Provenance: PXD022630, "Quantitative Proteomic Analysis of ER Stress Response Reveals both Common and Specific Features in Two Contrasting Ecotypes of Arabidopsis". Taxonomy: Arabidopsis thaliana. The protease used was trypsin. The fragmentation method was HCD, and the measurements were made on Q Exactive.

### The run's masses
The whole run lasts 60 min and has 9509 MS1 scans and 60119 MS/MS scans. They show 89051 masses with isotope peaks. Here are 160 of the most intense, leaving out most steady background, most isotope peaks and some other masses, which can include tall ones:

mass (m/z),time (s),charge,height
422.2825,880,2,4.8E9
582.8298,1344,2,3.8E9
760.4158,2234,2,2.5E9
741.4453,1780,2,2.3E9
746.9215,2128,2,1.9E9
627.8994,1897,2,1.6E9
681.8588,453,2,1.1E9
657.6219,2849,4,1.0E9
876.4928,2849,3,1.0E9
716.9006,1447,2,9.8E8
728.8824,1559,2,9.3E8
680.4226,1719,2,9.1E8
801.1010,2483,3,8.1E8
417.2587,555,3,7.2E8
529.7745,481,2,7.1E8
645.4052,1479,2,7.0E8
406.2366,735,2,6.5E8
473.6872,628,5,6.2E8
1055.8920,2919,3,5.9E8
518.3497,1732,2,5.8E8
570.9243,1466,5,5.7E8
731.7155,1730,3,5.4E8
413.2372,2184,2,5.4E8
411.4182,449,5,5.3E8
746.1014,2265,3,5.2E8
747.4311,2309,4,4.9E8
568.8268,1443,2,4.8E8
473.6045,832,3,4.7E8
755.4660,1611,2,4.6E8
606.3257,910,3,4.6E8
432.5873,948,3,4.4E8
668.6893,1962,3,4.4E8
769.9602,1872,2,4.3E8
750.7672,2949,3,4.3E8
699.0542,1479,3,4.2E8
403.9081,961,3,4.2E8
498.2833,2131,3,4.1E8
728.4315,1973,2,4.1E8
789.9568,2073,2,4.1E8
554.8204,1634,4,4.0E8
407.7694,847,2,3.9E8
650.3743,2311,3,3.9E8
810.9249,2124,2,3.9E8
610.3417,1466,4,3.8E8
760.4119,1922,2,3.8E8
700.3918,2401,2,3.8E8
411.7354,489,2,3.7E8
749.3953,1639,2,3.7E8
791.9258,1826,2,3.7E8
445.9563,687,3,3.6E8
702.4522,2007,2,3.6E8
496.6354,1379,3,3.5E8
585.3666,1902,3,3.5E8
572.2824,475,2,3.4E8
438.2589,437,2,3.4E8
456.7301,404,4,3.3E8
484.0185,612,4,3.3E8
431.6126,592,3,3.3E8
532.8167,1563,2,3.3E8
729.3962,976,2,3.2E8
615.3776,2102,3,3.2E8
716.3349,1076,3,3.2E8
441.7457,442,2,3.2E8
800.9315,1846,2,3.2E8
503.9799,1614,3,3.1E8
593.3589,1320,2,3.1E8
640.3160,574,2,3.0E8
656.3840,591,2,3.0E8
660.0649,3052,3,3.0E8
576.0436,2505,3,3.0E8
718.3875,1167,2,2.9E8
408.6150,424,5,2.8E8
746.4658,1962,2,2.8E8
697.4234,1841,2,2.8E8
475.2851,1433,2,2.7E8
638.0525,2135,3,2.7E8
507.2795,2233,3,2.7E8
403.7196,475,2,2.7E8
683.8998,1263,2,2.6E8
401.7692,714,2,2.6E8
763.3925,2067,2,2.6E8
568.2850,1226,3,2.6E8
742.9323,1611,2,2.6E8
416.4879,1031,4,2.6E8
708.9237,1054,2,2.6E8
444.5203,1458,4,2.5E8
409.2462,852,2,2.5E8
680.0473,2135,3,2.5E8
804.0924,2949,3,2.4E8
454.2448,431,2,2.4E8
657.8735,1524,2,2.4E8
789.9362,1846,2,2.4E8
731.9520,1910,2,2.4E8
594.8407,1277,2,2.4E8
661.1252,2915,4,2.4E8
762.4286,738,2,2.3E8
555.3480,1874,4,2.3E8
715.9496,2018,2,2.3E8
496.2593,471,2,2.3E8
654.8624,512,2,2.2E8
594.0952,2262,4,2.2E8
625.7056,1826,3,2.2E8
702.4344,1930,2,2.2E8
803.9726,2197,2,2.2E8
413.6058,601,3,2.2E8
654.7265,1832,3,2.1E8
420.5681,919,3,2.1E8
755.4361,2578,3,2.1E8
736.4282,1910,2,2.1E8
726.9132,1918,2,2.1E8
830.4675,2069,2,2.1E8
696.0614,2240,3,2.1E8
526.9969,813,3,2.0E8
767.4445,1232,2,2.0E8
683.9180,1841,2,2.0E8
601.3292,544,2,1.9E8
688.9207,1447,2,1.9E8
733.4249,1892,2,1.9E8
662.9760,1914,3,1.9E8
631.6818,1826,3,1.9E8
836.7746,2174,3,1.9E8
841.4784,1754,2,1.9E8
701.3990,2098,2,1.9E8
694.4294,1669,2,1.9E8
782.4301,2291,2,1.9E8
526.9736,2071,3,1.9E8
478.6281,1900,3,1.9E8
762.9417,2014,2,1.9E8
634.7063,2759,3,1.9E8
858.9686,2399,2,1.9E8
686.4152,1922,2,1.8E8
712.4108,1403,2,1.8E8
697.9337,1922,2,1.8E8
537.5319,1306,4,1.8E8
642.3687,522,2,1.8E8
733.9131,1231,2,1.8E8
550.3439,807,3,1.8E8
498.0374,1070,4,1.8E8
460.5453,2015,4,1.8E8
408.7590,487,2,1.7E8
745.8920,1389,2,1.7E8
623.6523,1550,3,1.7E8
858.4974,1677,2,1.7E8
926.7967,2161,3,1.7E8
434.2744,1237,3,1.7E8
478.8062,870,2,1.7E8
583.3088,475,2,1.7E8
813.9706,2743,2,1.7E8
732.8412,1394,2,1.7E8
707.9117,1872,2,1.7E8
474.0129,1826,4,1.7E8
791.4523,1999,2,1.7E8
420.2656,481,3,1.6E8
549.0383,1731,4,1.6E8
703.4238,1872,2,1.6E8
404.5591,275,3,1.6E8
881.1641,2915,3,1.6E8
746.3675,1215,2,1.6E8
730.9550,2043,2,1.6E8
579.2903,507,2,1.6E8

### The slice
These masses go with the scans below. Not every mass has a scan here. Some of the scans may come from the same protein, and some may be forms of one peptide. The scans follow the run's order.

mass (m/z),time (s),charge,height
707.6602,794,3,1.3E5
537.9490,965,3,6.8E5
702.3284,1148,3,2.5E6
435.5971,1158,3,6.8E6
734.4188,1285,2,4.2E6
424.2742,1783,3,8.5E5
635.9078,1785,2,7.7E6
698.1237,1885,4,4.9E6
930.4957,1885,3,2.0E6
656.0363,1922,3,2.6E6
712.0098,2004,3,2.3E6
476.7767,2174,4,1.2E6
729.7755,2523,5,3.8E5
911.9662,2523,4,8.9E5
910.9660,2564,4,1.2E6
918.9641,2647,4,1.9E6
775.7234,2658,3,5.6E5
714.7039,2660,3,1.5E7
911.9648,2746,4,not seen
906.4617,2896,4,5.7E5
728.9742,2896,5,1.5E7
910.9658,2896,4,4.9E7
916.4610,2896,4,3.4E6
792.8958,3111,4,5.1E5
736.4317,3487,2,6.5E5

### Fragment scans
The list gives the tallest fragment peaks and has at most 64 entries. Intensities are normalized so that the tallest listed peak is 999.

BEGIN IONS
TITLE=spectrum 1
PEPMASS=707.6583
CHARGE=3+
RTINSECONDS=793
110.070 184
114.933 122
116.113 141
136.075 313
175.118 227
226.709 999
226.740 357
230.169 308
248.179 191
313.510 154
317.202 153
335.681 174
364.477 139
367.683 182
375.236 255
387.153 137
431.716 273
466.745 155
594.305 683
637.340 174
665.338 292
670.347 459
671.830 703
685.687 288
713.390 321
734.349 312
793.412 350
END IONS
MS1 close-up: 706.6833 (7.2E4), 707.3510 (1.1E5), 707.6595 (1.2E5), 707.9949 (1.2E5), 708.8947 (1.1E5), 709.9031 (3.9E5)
Annotation: y1 +R = 175.118; y3 +IS = 375.236; y6 +PM[+15.9949]D = 734.349; y6++ = 367.683; b1 +[+229.1629]-S = 317.202; b3 +YN = 594.305; b4 +A = 665.338; b5 +Q = 793.412; y6-CH4SO = 670.347; y6-CH4SO++ = 335.681; immonium Y = 136.075; intact tag = 230.169
Sequences that fit:
#1 [+229.1629]-SYNAQSASDAYPM[+15.9949]DISR 90%
Protein: GDSL esterase/lipase At1g29670 (At1g29670, Q9C7N4)

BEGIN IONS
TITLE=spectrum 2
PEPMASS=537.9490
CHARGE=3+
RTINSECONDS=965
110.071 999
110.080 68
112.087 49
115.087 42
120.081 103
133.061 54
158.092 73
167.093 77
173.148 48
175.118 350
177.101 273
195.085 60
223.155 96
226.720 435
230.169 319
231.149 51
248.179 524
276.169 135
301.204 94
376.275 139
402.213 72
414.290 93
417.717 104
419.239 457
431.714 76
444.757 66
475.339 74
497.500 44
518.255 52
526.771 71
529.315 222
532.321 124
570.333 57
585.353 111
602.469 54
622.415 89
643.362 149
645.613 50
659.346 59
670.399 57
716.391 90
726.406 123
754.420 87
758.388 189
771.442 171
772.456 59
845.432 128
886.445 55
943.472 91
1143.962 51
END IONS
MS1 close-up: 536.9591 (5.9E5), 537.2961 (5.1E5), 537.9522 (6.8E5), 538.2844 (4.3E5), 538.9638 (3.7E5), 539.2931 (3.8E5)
Annotation: y1 +R = 175.118; y3 +PF = 419.239; y4 +I = 532.321; y6 +GH = 726.406; b1 +[+229.1629]-A = 301.204; b2 +L = 414.290; b3 +D = 529.315; b4 +N = 643.362; b5 +D = 758.388; b6 +Q = 886.445; b7 +G = 943.472; y1-NH3 = 158.092; y3-NH3 = 402.213; int GH-CO = 167.093; int GH = 195.085; immonium H = 110.071; immonium R-NH3 = 112.087; immonium F = 120.081; intact tag = 230.169
Sequences that fit:
#1 [+229.1629]-ALDNDQGHIPFR 99%
Protein: Kinesin-like protein KIN-13B (KIN13B, Q940Y8)

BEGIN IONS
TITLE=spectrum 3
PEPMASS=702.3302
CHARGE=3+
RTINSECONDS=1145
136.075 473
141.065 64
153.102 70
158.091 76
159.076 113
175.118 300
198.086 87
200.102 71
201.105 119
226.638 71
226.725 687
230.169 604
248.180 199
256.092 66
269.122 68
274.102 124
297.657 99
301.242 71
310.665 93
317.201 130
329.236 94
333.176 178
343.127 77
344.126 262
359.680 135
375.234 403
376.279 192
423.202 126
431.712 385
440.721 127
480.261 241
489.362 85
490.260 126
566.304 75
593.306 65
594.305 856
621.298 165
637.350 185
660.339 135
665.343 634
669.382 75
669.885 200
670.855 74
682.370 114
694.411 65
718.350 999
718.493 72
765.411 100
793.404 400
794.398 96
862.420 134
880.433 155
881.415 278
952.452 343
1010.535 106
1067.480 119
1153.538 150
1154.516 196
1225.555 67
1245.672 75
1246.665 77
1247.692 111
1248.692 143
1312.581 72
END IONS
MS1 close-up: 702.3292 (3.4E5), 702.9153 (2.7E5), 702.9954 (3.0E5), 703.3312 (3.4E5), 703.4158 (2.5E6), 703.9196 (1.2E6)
Against scan 1, this peptide measures about 15.98 Da lighter. Shared peaks include scan 1's b1, b3, b4, b5, y1 and y3. Shifted by that mass: that scan's y6 to 718.350.
Annotation: y1 +R = 175.118; y3 +IS = 375.234; y4 +D = 490.260; y5 +M = 621.298; y6 +P = 718.350; y6++ = 359.680; y7 +Y = 881.415; y8 +A = 952.452; y9 +D = 1067.480; y10 +S = 1154.516; y11 +A = 1225.555; y12 +S = 1312.581; b1 +[+229.1629]-S = 317.201; b2 +Y = 480.261; b3 +N = 594.305; b4 +A = 665.343; b5 +Q = 793.404; b6 +S = 880.433; b9 +ASD = 1153.538; y1-NH3 = 158.091; b6-H2O = 862.420; a4 = 637.350; a5 = 765.411; int SA-H2O = 141.065; int SA = 159.076; int AQ = 200.102; int ASD-H2O = 256.092; int ASD = 274.102; int PMD = 344.126; immonium Y = 136.075; intact tag = 230.169; b5 iso1 = 794.398
Sequences that fit:
#1 [+229.1629]-SYNAQSASDAYPMDISR 99%
Protein: GDSL esterase/lipase At1g29670 (At1g29670, Q9C7N4)

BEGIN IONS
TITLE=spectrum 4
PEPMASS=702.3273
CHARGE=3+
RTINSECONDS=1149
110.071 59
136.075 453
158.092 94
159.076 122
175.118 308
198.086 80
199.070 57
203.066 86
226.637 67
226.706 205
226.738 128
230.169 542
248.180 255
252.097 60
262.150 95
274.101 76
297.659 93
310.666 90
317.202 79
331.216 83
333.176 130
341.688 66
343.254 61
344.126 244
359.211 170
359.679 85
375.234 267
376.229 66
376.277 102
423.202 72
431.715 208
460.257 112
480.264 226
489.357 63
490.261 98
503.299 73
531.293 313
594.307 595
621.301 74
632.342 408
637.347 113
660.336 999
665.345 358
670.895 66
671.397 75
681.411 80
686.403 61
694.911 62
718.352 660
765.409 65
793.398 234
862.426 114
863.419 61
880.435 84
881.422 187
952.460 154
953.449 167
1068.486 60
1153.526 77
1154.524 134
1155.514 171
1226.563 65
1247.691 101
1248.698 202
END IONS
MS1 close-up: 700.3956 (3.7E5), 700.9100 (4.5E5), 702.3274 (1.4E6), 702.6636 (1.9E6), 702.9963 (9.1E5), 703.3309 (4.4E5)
Same precursor as scan 3 and at about the same time. Recurring here: scan 3's y3, y4, y5, y6, y6++, y7, y8 and y10.
Annotation: y1 +R = 175.118; y2 +S = 262.150; y3 +I = 375.234; y4 +D = 490.261; y5 +M = 621.301; y6 +P = 718.352; y6++ = 359.679; y7 +Y = 881.422; y8 +A = 952.460; y10 +SD = 1154.524; b1 +[+229.1629]-S = 317.202; b2 +Y = 480.264; b3 +N = 594.307; b4 +A = 665.345; b5 +Q = 793.398; b6 +S = 880.435; b9 +ASD = 1153.526; y1-NH3 = 158.092; b6-H2O = 862.426; b6-NH3 = 863.419; a4 = 637.347; a5 = 765.409; int SA = 159.076; int SD = 203.066; int ASD = 274.101; int PMD = 344.126; immonium Y = 136.075; intact tag = 230.169; y8 iso1 = 953.449; y10 iso1 = 1155.514
Sequences that fit:
#1 [+229.1629]-SYNAQSASDAYPMDISR 99%
Protein: GDSL esterase/lipase At1g29670 (At1g29670, Q9C7N4)

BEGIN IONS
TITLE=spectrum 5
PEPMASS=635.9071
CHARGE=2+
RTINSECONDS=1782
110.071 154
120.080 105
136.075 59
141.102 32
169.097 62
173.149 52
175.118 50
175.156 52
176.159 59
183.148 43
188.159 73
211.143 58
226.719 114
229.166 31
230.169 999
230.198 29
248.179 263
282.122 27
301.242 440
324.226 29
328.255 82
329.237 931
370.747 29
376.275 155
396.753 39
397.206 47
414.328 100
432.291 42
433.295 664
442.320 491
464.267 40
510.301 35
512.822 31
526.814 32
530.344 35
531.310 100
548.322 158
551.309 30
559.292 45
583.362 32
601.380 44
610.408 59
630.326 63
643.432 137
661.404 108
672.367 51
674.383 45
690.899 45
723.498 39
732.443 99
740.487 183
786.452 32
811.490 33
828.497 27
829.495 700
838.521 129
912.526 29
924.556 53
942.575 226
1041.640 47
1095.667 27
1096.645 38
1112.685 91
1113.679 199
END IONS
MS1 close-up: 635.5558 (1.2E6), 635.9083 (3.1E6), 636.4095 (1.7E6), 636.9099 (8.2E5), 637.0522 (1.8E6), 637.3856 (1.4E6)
Annotation: y1 +K[+229.1629] = 376.275; y2 +G = 433.295; y3 +N[+0.9840] = 548.322; y4 +L = 661.404; y5 +A = 732.443; y6 +P = 829.495; y7 +L = 942.575; b1 +[+229.1629]-V = 329.237; b2 +L = 442.320; b4 +PA = 610.408; b5 +L = 723.498; b6 +N[+0.9840] = 838.521; a1 = 301.242; a2 = 414.328; int PA-CO = 141.102; int PA = 169.097; int LP-CO = 183.148; int LP = 211.143; int PALN[+0.9840] = 397.206; intact tag = 230.169
Sequences that fit:
#1 [+229.1629]-VLPALN[+0.9840]GK[+229.1629] 99%
Protein: Glyceraldehyde-3-phosphate dehydrogenase GAPC1, cytosolic (GAPC1, P25858)

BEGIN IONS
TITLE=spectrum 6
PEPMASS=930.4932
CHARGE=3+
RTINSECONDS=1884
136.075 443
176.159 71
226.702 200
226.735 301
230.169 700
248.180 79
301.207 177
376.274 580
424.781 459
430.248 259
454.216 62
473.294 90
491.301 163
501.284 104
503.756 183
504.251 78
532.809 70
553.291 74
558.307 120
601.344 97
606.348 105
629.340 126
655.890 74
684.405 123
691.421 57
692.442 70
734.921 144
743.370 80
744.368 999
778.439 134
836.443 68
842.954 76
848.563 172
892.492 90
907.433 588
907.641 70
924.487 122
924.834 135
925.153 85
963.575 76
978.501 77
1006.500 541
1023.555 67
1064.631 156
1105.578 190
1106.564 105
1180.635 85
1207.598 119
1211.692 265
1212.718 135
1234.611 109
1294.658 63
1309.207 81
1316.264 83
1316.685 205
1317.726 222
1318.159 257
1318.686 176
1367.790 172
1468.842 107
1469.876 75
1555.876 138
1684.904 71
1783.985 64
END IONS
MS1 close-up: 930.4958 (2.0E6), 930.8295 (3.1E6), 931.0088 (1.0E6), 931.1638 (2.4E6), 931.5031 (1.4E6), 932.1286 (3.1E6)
Annotation: y1 +K[+229.1629] = 376.274; y2 +D = 491.301; y3 +K[+229.1629] = 848.563; y3++ = 424.781; y4 +D = 963.575; y5 +T = 1064.631; y5++ = 532.809; y6 +F = 1211.692; y6++ = 606.348; y7++ +V = 655.890; y8 +G = 1367.790; y8++ = 684.405; y9 +T = 1468.842; y9++ = 734.921; y10 +S = 1555.876; y10++ = 778.439; y11 +E = 1684.904; y11++ = 842.954; y12 +V = 1783.985; y12++ = 892.492; y14++ +YV = 1023.555; y18++ = 1180.635; b1 +[+229.1629]-A = 301.207; b2 +E = 430.248; b3 +A = 501.284; b4 +G = 558.307; b5 +A = 629.340; b6 +D = 744.368; b7 +Y = 907.433; b8 +V = 1006.500; b9 +V = 1105.578; b10 +E = 1234.611; b19++ = 1207.598; a3 = 473.294; a5 = 601.344; a8 = 978.501; precursor-H2O+++ = 924.487; precursor-NH3+++ = 924.834; immonium Y = 136.075; intact tag = 230.169; precursor-NH3+++ iso1 = 925.153; b9 iso1 = 1106.564
Sequences that fit:
#1 [+229.1629]-AEAGADYVVESTGVFTDK[+229.1629]DK[+229.1629] 99%
Protein: Glyceraldehyde-3-phosphate dehydrogenase GAPC1, cytosolic (GAPC1, P25858)

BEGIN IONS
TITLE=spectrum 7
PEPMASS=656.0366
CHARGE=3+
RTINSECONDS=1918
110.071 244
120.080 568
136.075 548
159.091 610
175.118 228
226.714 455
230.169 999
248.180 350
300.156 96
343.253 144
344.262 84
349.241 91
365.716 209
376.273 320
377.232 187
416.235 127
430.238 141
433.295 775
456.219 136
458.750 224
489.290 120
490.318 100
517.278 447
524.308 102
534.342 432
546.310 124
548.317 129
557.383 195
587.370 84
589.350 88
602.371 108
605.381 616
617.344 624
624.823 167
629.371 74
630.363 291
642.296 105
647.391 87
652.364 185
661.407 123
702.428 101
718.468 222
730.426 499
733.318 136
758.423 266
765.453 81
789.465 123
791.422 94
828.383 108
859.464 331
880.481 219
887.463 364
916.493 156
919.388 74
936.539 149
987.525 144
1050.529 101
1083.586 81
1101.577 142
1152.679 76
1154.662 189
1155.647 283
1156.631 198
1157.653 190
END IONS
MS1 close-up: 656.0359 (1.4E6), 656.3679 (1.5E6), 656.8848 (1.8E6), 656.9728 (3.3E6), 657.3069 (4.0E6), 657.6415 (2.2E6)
Annotation: y1 +K[+229.1629] = 376.273; y2 +G = 433.295; y3 +T = 534.342; y4 +A = 605.381; y5 +L = 718.468; b3 +[+229.1629]-SAT = 489.290; b4 +G = 546.310; b5 +A = 617.344; b6 +L = 730.426; b7 +E = 859.464; b8 +G = 916.493; b9 +A = 987.525; b10 +N = 1101.577; y4-H2O = 587.370; a5 = 589.350; a6 = 702.428; int LEG = 300.156; immonium F = 120.080; intact tag = 230.169
Sequences that fit:
#1 [+229.1629]-SATGALEGANFLATGK[+229.1629] 99%
Protein: Cysteine protease RD19A (RD19A, P43296)

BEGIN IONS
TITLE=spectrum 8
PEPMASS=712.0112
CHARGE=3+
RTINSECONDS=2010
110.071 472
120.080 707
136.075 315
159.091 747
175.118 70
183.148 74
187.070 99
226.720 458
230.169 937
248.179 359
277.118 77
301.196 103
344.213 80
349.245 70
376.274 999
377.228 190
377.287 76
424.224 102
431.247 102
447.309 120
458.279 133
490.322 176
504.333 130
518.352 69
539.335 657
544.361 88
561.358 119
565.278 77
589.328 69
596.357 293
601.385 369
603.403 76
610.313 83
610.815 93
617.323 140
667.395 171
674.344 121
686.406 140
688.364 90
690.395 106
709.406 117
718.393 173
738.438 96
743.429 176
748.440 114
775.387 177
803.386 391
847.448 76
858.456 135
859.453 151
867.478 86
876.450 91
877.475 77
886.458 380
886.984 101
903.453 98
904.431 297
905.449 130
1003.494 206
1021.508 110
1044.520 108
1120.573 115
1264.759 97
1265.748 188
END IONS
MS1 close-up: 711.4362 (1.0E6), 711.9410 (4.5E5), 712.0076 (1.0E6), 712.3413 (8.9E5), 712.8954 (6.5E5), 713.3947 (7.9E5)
Annotation: y1 +K[+229.1629] = 376.274; y2 +Y = 539.335; y3 +F = 686.406; y4 +G = 743.429; y5 +N[+0.9840] = 858.456; y7 +GE = 1044.520; b1 +[+229.1629]-N = 344.213; b2 +S = 431.247; b3 +W = 617.323; b4 +G = 674.344; b5 +E = 803.386; b6 +T = 904.431; a3 = 589.328; a5 = 775.387; a6 = 876.450; int GE = 187.070; immonium F = 120.080; immonium Y = 136.075; immonium W = 159.091; intact tag = 230.169; b6 iso1 = 905.449
Sequences that fit:
#1 [+229.1629]-NSWGETWGEN[+0.9840]GFYK[+229.1629] 99%
Protein: Cysteine protease RD19A (RD19A, P43296)

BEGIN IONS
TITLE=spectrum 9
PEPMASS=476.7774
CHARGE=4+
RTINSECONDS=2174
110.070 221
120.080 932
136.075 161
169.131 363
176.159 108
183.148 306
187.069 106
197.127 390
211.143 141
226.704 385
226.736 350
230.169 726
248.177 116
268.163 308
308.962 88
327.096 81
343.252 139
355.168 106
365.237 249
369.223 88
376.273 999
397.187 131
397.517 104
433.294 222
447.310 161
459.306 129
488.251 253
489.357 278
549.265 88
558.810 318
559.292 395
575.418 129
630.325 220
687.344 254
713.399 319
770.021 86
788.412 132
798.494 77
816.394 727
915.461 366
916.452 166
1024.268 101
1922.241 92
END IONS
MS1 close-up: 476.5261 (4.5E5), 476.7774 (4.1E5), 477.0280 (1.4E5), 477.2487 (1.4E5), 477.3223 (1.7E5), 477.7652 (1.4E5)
Annotation: -
Sequences that fit: no peptide assigned

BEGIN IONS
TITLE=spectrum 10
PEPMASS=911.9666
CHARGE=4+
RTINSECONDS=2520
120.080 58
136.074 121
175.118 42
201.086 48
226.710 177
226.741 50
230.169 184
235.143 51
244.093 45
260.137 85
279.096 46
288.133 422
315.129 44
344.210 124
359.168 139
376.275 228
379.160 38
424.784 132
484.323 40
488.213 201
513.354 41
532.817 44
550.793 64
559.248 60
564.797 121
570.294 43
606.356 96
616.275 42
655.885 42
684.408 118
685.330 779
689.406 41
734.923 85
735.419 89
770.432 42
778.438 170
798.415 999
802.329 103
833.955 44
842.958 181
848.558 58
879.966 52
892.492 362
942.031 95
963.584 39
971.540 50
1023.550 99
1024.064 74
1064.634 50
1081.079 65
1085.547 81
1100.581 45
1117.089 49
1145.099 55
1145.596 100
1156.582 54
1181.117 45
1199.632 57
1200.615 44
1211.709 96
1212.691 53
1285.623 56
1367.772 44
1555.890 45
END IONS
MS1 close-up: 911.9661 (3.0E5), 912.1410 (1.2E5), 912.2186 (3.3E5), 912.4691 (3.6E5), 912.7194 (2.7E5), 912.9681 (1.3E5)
Against scan 6, this peptide measures about 855.38 Da heavier. The peaks in common include that scan's y8, y8++, y9++, y10, y10++, y11++, y12++ and y14++. Shifted by that mass: that scan's b1 to 1156.582 (b8 here), b2 to 1285.623 (b9 here).
Annotation: y1 +K[+229.1629] = 376.275; y3 +K[+229.1629]D = 848.558; y3++ = 424.784; y4 +D = 963.584; y5 +T = 1064.634; y5++ = 532.817; y6 +F = 1211.709; y6++ = 606.356; y7++ +V = 655.885; y8 +G = 1367.772; y8++ = 684.408; y9++ +T = 734.923; y10 +S = 1555.890; y10++ = 778.438; y11++ +E = 842.958; y12++ +V = 892.492; y13++ +V = 942.031; y14++ +Y = 1023.550; y15++ +D = 1081.079; y17++ +GA = 1145.099; b1 +[+229.1629]-N = 344.210; b4 +PED = 685.330; b5 +I = 798.415; b7 +PW[+3.9949] = 1085.547; b8 +A = 1156.582; b9 +E = 1285.623; y11-H2O++ = 833.955; a5 = 770.432; int AE = 201.086; int GAD = 244.093; int PW[+3.9949]-CO = 260.137; int DY = 279.096; int PW[+3.9949] = 288.133; int AGAD = 315.129; int PW[+3.9949]A = 359.168; int PW[+3.9949]AE = 488.213; int PW[+3.9949]AEA = 559.248; int PW[+3.9949]AEAG = 616.275; immonium F = 120.080; immonium Y = 136.074; intact tag = 230.169; y9++ iso1 = 735.419; y14++ iso1 = 1024.064; y17++ iso1 = 1145.596
Sequences that fit:
#1 [+229.1629]-NPEDIPW[+3.9949]AEAGADYVVESTGVFTDK[+229.1629]DK[+229.1629] 85%
Protein: Glyceraldehyde-3-phosphate dehydrogenase GAPC1, cytosolic (GAPC1, P25858)

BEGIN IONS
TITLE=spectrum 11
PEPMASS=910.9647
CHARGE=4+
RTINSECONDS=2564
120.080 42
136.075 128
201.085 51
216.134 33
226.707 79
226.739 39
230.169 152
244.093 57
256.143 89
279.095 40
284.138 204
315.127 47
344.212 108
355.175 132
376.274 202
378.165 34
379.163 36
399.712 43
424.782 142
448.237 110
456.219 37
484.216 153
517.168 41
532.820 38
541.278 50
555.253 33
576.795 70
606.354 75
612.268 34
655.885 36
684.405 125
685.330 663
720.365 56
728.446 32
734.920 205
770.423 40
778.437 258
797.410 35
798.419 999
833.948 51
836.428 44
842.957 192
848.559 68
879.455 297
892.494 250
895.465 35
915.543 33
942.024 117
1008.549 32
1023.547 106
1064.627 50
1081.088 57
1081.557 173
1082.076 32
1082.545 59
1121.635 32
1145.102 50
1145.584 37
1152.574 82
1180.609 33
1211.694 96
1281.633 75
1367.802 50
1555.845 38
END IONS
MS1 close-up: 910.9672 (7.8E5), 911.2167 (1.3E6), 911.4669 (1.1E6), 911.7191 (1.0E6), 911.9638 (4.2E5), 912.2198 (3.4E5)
Compared with scan 10, the neutral mass is about 4.01 Da lighter. Shared peaks include scan 10's y9++, y10++, y11++, y12++, y13++, y14++, y15++ and y17++. Shifted by that mass: scan 10's b7 to 1081.557, b8 to 1152.574, b9 to 1281.633.
Annotation: y1 +K[+229.1629] = 376.274; y3 +K[+229.1629]D = 848.559; y3++ = 424.782; y5 +TD = 1064.627; y5++ = 532.820; y6 +F = 1211.694; y6++ = 606.354; y7++ +V = 655.885; y8 +G = 1367.802; y8++ = 684.405; y9++ +T = 734.920; y10 +S = 1555.845; y10++ = 778.437; y11++ +E = 842.957; y12++ +V = 892.494; y13++ +V = 942.024; y14++ +Y = 1023.547; y15++ +D = 1081.088; y17++ +GA = 1145.102; y18++ +A = 1180.609; b1 +[+229.1629]-N = 344.212; b4 +PED = 685.330; b5 +I = 798.419; b6 +P = 895.465; b7 +W = 1081.557; b8 +A = 1152.574; b9 +E = 1281.633; y11-H2O++ = 833.948; a5 = 770.423; int AE = 201.085; int GAD = 244.093; int PW-CO = 256.143; int DY = 279.095; int PW = 284.138; int AGAD = 315.127; int PWA = 355.175; int DYV = 378.165; int PWAE = 484.216; int PWAEA = 555.253; int PWAEAG = 612.268; immonium F = 120.080; immonium Y = 136.075; intact tag = 230.169; b7 iso1 = 1082.545
Sequences that fit:
#1 [+229.1629]-NPEDIPWAEAGADYVVESTGVFTDK[+229.1629]DK[+229.1629] 99%
Protein: Glyceraldehyde-3-phosphate dehydrogenase GAPC1, cytosolic (GAPC1, P25858)

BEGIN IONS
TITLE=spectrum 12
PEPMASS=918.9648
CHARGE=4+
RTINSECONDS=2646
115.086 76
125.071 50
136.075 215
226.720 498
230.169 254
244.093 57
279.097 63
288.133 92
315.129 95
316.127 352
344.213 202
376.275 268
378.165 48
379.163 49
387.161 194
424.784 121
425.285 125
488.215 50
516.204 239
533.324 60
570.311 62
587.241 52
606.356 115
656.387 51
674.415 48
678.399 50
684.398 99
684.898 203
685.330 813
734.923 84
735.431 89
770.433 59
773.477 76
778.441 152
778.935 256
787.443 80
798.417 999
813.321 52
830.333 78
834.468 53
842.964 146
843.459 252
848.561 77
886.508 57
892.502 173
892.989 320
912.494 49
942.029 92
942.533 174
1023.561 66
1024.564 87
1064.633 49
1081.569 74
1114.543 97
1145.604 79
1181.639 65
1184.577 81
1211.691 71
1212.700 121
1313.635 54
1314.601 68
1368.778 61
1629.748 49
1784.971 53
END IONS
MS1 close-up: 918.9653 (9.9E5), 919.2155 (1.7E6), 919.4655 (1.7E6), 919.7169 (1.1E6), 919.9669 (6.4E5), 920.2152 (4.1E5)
Compared with scan 11, this peptide measures about 32.00 Da heavier. Recurring here: that scan's y6++, y8++, y9++, y10++, y11++, y12++, y13++ and y14++. Moved by the same mass: scan 11's b8 to 1184.577, b9 to 1313.635.
Annotation: y1 +K[+229.1629] = 376.275; y3 +K[+229.1629]D = 848.561; y3++ = 424.784; y5 +TD = 1064.633; y6 +F = 1211.691; y6++ = 606.356; y8++ +GV = 684.398; y9++ +T = 734.923; y10++ +S = 778.441; y11++ +E = 842.964; y12++ +V = 892.502; y13++ +V = 942.029; y14++ +Y = 1023.561; b1 +[+229.1629]-N = 344.213; b3 +PE = 570.311; b4 +D = 685.330; b5 +I = 798.417; b8 +PW[+31.9898]A = 1184.577; b9 +E = 1313.635; a5 = 770.433; int GAD = 244.093; int DY = 279.097; int PW[+31.9898]-CO = 288.133; int AGAD = 315.129; int PW[+31.9898] = 316.127; int DYV = 378.165; int PW[+31.9898]A = 387.161; int PW[+31.9898]AE = 516.204; int PW[+31.9898]AEA = 587.241; immonium Y = 136.075; intact tag = 230.169; y3++ iso1 = 425.285; y9++ iso1 = 735.431; y10++ iso1 = 778.935; y11++ iso1 = 843.459; y12++ iso1 = 892.989; y13++ iso1 = 942.533
Sequences that fit:
#1 [+229.1629]-NPEDIPW[+31.9898]AEAGADYVVESTGVFTDK[+229.1629]DK[+229.1629] 80%
Protein: Glyceraldehyde-3-phosphate dehydrogenase GAPC1, cytosolic (GAPC1, P25858), if the peptide is right

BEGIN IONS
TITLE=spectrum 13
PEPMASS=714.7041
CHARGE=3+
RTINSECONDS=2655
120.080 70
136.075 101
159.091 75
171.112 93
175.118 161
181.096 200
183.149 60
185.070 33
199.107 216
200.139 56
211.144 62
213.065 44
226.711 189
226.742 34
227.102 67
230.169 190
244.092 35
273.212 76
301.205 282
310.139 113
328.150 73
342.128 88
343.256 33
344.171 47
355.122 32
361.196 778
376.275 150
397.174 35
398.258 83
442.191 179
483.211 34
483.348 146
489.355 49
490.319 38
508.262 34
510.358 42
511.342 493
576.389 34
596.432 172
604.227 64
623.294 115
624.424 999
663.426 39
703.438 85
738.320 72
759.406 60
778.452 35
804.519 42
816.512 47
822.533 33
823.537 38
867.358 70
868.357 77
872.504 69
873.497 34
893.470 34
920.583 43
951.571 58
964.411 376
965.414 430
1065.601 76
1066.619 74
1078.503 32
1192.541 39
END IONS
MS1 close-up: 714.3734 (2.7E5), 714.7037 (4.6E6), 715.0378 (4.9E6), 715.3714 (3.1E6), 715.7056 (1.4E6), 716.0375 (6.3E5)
Annotation: y1 +R = 175.118; y2 +W = 361.196; y4 +FD = 623.294; y5 +D = 738.320; y6 +E = 867.358; y7 +P = 964.411; b1 +[+229.1629]-A = 301.205; b2 +P = 398.258; b3 +I = 511.342; b4 +L = 624.424; b6 +PT = 822.533; b7 +E = 951.571; b8 +N = 1065.601; y2-NH3 = 344.171; b6-H2O = 804.519; a1 = 273.212; a3 = 483.348; a4 = 596.432; int PT-CO = 171.112; int PT-H2O = 181.096; int PI-CO = 183.149; int PT = 199.107; int PI = 211.144; int PE = 227.102; int EN = 244.092; int PTE-H2O = 310.139; int PTE = 328.150; int PED = 342.128; int PTEN = 442.191; int PEDFD = 604.227; immonium F = 120.080; immonium W = 159.091; intact tag = 230.169; y6 iso1 = 868.357; y7 iso1 = 965.414; b8 iso1 = 1066.619
Sequences that fit:
#1 [+229.1629]-APILPTENLPEDFDWR 99%
Protein: Cysteine protease RD19A (RD19A, P43296)

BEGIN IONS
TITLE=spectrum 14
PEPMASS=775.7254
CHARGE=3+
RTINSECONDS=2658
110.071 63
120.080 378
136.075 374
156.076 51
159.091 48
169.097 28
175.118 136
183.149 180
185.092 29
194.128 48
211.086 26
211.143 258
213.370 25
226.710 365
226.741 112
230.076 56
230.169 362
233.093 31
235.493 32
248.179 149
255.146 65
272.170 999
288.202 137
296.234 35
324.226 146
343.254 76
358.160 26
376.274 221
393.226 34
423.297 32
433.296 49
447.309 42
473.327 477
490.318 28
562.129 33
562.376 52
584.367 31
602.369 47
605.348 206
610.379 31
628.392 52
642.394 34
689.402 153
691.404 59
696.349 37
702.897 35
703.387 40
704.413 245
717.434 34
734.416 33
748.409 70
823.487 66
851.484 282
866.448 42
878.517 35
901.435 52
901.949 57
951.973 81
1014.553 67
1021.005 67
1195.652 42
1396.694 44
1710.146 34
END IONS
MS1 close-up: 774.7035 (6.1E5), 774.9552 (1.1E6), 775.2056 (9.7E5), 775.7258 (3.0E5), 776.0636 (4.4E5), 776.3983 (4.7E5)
Annotation: y1 +K[+229.1629] = 376.274; y2 +P = 473.327; y3 +E = 602.369; y4 +S = 689.402; b1 +[+229.1629]-I = 343.254; b2 +F = 490.318; b3 +D = 605.348; b4 +V = 704.413; b5 +F = 851.484; b6 +Y = 1014.553; y3-H2O = 584.367; a5 = 823.487; int GDG = 230.076; immonium F = 120.080; immonium Y = 136.075; intact tag = 230.169
Sequences that fit:
#1 [+229.1629]-IFDVFYTEGDGYSEPK[+229.1629] 99%
Protein: Terpenoid synthase 29 (TPS29, Q9C6W6)

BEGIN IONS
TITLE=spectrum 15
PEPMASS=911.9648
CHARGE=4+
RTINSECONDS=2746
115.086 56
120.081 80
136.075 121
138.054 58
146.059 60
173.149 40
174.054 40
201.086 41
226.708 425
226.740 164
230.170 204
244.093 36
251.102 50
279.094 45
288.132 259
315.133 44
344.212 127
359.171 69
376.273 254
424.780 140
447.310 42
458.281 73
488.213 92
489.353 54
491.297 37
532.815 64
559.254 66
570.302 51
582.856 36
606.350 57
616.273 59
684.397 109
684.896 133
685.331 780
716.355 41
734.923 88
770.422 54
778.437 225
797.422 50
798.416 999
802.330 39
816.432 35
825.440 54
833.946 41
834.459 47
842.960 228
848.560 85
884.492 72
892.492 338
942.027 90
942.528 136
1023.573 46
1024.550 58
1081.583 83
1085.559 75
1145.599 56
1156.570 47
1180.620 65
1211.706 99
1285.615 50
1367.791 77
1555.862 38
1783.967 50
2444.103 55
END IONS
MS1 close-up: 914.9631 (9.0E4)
Same precursor as scan 10, but 4 min later. The peaks in common include scan 10's y8++, y9++, y10, y10++, y11++, y12++, y13++ and y14++.
Annotation: y1 +K[+229.1629] = 376.273; y2 +D = 491.297; y3 +K[+229.1629] = 848.560; y3++ = 424.780; y5++ +TD = 532.815; y6 +F = 1211.706; y6++ = 606.350; y8 +GV = 1367.791; y8++ = 684.397; y9++ +T = 734.923; y10 +S = 1555.862; y10++ = 778.437; y11++ +E = 842.960; y12 +V = 1783.967; y12++ = 892.492; y13++ +V = 942.027; y14++ +Y = 1023.573; y18++ = 1180.620; b1 +[+229.1629]-N = 344.212; b3 +PE = 570.302; b4 +D = 685.331; b5 +I = 798.416; b7 +PW[+3.9949] = 1085.559; b8 +A = 1156.570; b9 +E = 1285.615; y11-H2O++ = 833.946; y11-NH3++ = 834.459; a5 = 770.422; int AE = 201.086; int GAD = 244.093; int DY-CO = 251.102; int DY = 279.094; int PW[+3.9949] = 288.132; int AGAD = 315.133; int PW[+3.9949]A = 359.171; int PW[+3.9949]AE = 488.213; int PW[+3.9949]AEA = 559.254; int PW[+3.9949]AEAG = 616.273; immonium F = 120.081; immonium Y = 136.075; intact tag = 230.170; y8++ iso1 = 684.896; y13++ iso1 = 942.528
Sequences that fit:
#1 [+229.1629]-NPEDIPW[+3.9949]AEAGADYVVESTGVFTDK[+229.1629]DK[+229.1629] 85%
Protein: Glyceraldehyde-3-phosphate dehydrogenase GAPC1, cytosolic (GAPC1, P25858)

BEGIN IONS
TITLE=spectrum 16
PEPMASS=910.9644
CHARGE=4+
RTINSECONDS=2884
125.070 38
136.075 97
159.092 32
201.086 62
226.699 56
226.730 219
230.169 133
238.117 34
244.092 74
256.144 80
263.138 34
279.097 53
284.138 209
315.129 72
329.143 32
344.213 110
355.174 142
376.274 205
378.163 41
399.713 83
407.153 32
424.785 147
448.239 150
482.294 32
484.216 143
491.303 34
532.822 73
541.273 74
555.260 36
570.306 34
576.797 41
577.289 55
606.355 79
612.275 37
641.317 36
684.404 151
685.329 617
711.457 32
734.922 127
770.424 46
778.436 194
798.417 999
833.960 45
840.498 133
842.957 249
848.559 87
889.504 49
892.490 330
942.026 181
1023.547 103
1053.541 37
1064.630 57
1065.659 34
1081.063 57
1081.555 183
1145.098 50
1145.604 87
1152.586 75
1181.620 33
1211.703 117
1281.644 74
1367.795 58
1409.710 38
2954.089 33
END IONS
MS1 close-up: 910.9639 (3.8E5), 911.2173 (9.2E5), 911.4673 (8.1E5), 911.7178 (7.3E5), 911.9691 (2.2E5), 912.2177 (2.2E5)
Same precursor as scan 11, but 5 min later. Recurring here: scan 11's y8++, y9++, y10++, y11++, y12++, y13++, y14++ and y17++.
Annotation: y1 +K[+229.1629] = 376.274; y2 +D = 491.303; y3 +K[+229.1629] = 848.559; y3++ = 424.785; y4++ +D = 482.294; y5 +T = 1064.630; y5++ = 532.822; y6 +F = 1211.703; y6++ = 606.355; y8 +GV = 1367.795; y8++ = 684.404; y9++ +T = 734.922; y10++ +S = 778.436; y11++ +E = 842.957; y12++ +V = 892.490; y13++ +V = 942.026; y14++ +Y = 1023.547; y15++ +D = 1081.063; y17++ +GA = 1145.098; b1 +[+229.1629]-N = 344.213; b3 +PE = 570.306; b4 +D = 685.329; b5 +I = 798.417; b7 +PW = 1081.555; b8 +A = 1152.586; b9 +E = 1281.644; b11 +AG = 1409.710; y11-H2O++ = 833.960; a5 = 770.424; a7 = 1053.541; int AE = 201.086; int GAD = 244.092; int PW-CO = 256.144; int YV = 263.138; int DY = 279.097; int PW = 284.138; int AGAD = 315.129; int AEAG = 329.143; int PWA = 355.174; int DYV = 378.163; int GADY = 407.153; int PWAE = 484.216; int PWAEA = 555.260; int PWAEAG = 612.275; immonium Y = 136.075; immonium W = 159.092; intact tag = 230.169; y17++ iso1 = 1145.604
Sequences that fit:
#1 [+229.1629]-NPEDIPWAEAGADYVVESTGVFTDK[+229.1629]DK[+229.1629] 99%
Protein: Glyceraldehyde-3-phosphate dehydrogenase GAPC1, cytosolic (GAPC1, P25858)

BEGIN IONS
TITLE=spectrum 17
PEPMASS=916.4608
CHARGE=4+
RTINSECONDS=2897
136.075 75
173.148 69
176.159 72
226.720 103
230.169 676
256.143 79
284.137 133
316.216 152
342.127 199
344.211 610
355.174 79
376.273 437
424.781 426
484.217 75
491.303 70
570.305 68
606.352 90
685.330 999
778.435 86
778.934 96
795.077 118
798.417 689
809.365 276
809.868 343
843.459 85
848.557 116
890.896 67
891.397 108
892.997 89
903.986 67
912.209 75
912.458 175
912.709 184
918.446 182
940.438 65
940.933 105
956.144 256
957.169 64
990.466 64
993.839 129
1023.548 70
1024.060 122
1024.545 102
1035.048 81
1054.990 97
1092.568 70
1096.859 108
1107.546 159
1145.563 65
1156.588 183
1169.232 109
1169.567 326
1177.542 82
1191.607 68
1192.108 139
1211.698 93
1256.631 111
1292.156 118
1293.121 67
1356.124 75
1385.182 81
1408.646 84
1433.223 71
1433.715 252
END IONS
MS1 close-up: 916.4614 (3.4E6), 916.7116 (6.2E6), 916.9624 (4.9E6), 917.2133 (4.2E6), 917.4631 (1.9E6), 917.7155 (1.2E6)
Annotation: y1 +K[+229.1629] = 376.273; y2 +D = 491.303; y3 +K[+229.1629] = 848.557; y3++ = 424.781; y6 +FTD = 1211.698; y6++ = 606.352; y10++ = 778.435; y14++ = 1023.548; y18++ = 1191.607; y22++ = 1433.223; b1 +[+229.1629]-N = 344.211; b3 +PE = 570.305; b4 +D = 685.330; b5 +I = 798.417; a1 = 316.216; precursor-NH3++++ = 912.209; int PED = 342.127; int PWA = 355.174; int PWAE = 484.217; immonium Y = 136.075; intact tag = 230.169; y10++ iso1 = 778.934; precursor-NH3++++ iso1 = 912.458; precursor-NH3++++ iso2 = 912.709; y14++ iso1 = 1024.060; y14++ iso2 = 1024.545; y18++ iso1 = 1192.108
Sequences that fit:
#1 [+229.1629]-NPEDIPWAEAGADYVVESTGVFTDK[+229.1629]DK[+229.1629], carrying a sodium ion in place of a proton (+21.982 Da) at an undetermined site 40%
Protein: Glyceraldehyde-3-phosphate dehydrogenase GAPC1, cytosolic (GAPC1, P25858), if the peptide is right

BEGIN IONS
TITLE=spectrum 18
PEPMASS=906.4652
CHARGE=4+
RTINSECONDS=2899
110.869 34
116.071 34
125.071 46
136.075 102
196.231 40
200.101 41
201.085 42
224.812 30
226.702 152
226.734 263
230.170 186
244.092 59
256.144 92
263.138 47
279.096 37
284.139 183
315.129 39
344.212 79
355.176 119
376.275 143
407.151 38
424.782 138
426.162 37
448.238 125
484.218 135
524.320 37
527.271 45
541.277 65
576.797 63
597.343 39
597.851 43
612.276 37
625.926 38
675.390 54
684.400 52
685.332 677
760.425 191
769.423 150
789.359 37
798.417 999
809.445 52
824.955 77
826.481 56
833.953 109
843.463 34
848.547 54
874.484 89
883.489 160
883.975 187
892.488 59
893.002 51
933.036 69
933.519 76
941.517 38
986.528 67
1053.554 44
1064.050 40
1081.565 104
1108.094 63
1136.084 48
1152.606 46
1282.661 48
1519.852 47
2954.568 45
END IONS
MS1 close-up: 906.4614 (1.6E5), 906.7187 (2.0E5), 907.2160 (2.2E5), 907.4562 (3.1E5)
Annotation: -
Sequences that fit: unidentified

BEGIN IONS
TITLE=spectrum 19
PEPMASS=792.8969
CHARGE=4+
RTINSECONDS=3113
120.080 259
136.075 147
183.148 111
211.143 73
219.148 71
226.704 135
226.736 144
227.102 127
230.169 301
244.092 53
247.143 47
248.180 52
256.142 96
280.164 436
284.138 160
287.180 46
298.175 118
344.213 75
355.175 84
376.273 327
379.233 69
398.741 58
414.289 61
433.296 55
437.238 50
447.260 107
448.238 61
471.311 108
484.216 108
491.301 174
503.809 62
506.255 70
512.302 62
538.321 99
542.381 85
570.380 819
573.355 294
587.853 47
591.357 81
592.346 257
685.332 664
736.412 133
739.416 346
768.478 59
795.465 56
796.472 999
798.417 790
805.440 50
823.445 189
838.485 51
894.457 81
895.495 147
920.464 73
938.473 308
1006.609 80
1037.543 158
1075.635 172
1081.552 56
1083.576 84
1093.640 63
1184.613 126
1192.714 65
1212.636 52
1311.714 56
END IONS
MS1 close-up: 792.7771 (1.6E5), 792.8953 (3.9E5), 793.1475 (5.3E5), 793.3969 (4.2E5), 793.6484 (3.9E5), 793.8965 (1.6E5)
Against scan 16, this peptide measures about 472.27 Da lighter. Shared peaks include scan 16's b1, b4, b5, b7, y1 and y2. Shifted by that mass: scan 16's y5 to 592.346 (y3 here), y6 to 739.416 (y4 here).
Annotation: y1 +K[+229.1629] = 376.273; y2 +D = 491.301; y3 +T = 592.346; y4 +F = 739.416; y5 +V = 838.485; y8 +STG = 1083.576; y9 +E = 1212.636; y10 +V = 1311.714; b1 +[+229.1629]-N = 344.213; b4 +PED = 685.332; b5 +I = 798.417; b7 +PW = 1081.552; int GAD = 244.092; int PWA = 355.175; int PWAE = 484.216; immonium F = 120.080; immonium Y = 136.075; intact tag = 230.169
Sequences that fit:
#1 [+229.1629]-NPEDIPWAEAGADYVVESTGVFTDK[+229.1629] 99%
Protein: Glyceraldehyde-3-phosphate dehydrogenase GAPC1, cytosolic (GAPC1, P25858)

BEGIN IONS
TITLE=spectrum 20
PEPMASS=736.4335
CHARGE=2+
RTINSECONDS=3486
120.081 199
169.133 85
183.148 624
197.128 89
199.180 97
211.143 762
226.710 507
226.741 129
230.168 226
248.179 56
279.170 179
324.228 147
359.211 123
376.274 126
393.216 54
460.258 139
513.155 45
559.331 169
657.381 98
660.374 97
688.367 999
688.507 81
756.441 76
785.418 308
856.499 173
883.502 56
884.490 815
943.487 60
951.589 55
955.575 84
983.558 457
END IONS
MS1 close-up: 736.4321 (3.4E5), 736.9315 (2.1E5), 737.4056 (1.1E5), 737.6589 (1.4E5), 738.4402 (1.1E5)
Annotation: y2 +IF = 279.170; b1 +[+229.1629]-E = 359.211; b2 +T = 460.258; b3 +V = 559.331; b4 +E = 688.367; b5 +P = 785.418; b6 +V = 884.490; b7 +V = 983.558; a4 = 660.374; a6 = 856.499; a7 = 955.575; int PV-CO = 169.133; int PL-CO = 183.148; int PV = 197.128; int PL = 211.143; int PLI = 324.228; immonium F = 120.081; intact tag = 230.168
Sequences that fit:
#1 [+229.1629]-ETVEPVVPLIF 99%
Protein: Kinesin-like protein KIN-13B (KIN13B, Q940Y8)

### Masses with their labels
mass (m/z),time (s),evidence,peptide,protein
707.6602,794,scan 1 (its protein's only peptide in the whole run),[+229.1629]-SYNAQSASDAYPM[+15.9949]DISR,At1g29670 (rests on one peptide)
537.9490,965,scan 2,[+229.1629]-ALDNDQGHIPFR,KIN13B
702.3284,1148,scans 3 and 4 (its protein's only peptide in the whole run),[+229.1629]-SYNAQSASDAYPMDISR,At1g29670 (rests on one peptide)
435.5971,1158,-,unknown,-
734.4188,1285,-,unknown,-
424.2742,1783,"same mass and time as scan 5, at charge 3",[+229.1629]-VLPALN[+0.9840]GK[+229.1629],GAPC1
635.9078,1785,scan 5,[+229.1629]-VLPALN[+0.9840]GK[+229.1629],GAPC1
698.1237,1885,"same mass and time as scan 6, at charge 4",[+229.1629]-AEAGADYVVESTGVFTDK[+229.1629]DK[+229.1629],GAPC1
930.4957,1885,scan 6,[+229.1629]-AEAGADYVVESTGVFTDK[+229.1629]DK[+229.1629],GAPC1
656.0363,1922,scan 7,[+229.1629]-SATGALEGANFLATGK[+229.1629],RD19A
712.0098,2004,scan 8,[+229.1629]-NSWGETWGEN[+0.9840]GFYK[+229.1629],RD19A
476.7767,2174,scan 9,unknown,-
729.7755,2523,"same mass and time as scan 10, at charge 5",[+229.1629]-NPEDIPW[+3.9949]AEAGADYVVESTGVFTDK[+229.1629]DK[+229.1629],GAPC1
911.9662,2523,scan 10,[+229.1629]-NPEDIPW[+3.9949]AEAGADYVVESTGVFTDK[+229.1629]DK[+229.1629],GAPC1
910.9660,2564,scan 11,[+229.1629]-NPEDIPWAEAGADYVVESTGVFTDK[+229.1629]DK[+229.1629],GAPC1
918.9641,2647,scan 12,[+229.1629]-NPEDIPW[+31.9898]AEAGADYVVESTGVFTDK[+229.1629]DK[+229.1629] (uncertain),"GAPC1, if the peptide is right"
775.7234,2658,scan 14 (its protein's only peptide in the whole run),[+229.1629]-IFDVFYTEGDGYSEPK[+229.1629],TPS29 (rests on one peptide)
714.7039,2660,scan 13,[+229.1629]-APILPTENLPEDFDWR,RD19A
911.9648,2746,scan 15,[+229.1629]-NPEDIPW[+3.9949]AEAGADYVVESTGVFTDK[+229.1629]DK[+229.1629],GAPC1
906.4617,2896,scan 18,unknown,-
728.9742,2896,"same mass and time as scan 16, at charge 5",[+229.1629]-NPEDIPWAEAGADYVVESTGVFTDK[+229.1629]DK[+229.1629],GAPC1
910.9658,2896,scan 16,[+229.1629]-NPEDIPWAEAGADYVVESTGVFTDK[+229.1629]DK[+229.1629],GAPC1
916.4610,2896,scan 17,[+229.1629]-NPEDIPWAEAGADYVVESTGVFTDK[+229.1629]DK[+229.1629] with a sodium ion in place of a proton (+21.982 Da) (unlocalised) (only a guess),"GAPC1, if the peptide is right"
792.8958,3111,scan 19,[+229.1629]-NPEDIPWAEAGADYVVESTGVFTDK[+229.1629],GAPC1
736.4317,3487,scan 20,[+229.1629]-ETVEPVVPLIF,KIN13B

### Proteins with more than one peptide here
- Scans 2 and 20: 2 peptides of Kinesin-like protein KIN-13B (KIN13B, Q940Y8). These scans cover residues 237-247 and 434-445 of its 684 residues.
- Scans 5, 6, 10, 11, 15, 16 and 19: 4 peptides of Glyceraldehyde-3-phosphate dehydrogenase GAPC1, cytosolic (GAPC1, P25858). These scans cover residues 85-111 and 224-231 of its 338 residues. Scans 12 and 17 may belong here too.
- Scans 7, 8 and 13: 3 peptides of Cysteine protease RD19A (RD19A, P43296). These scans cover residues 127-142, 163-178 and 329-342 of its 368 residues.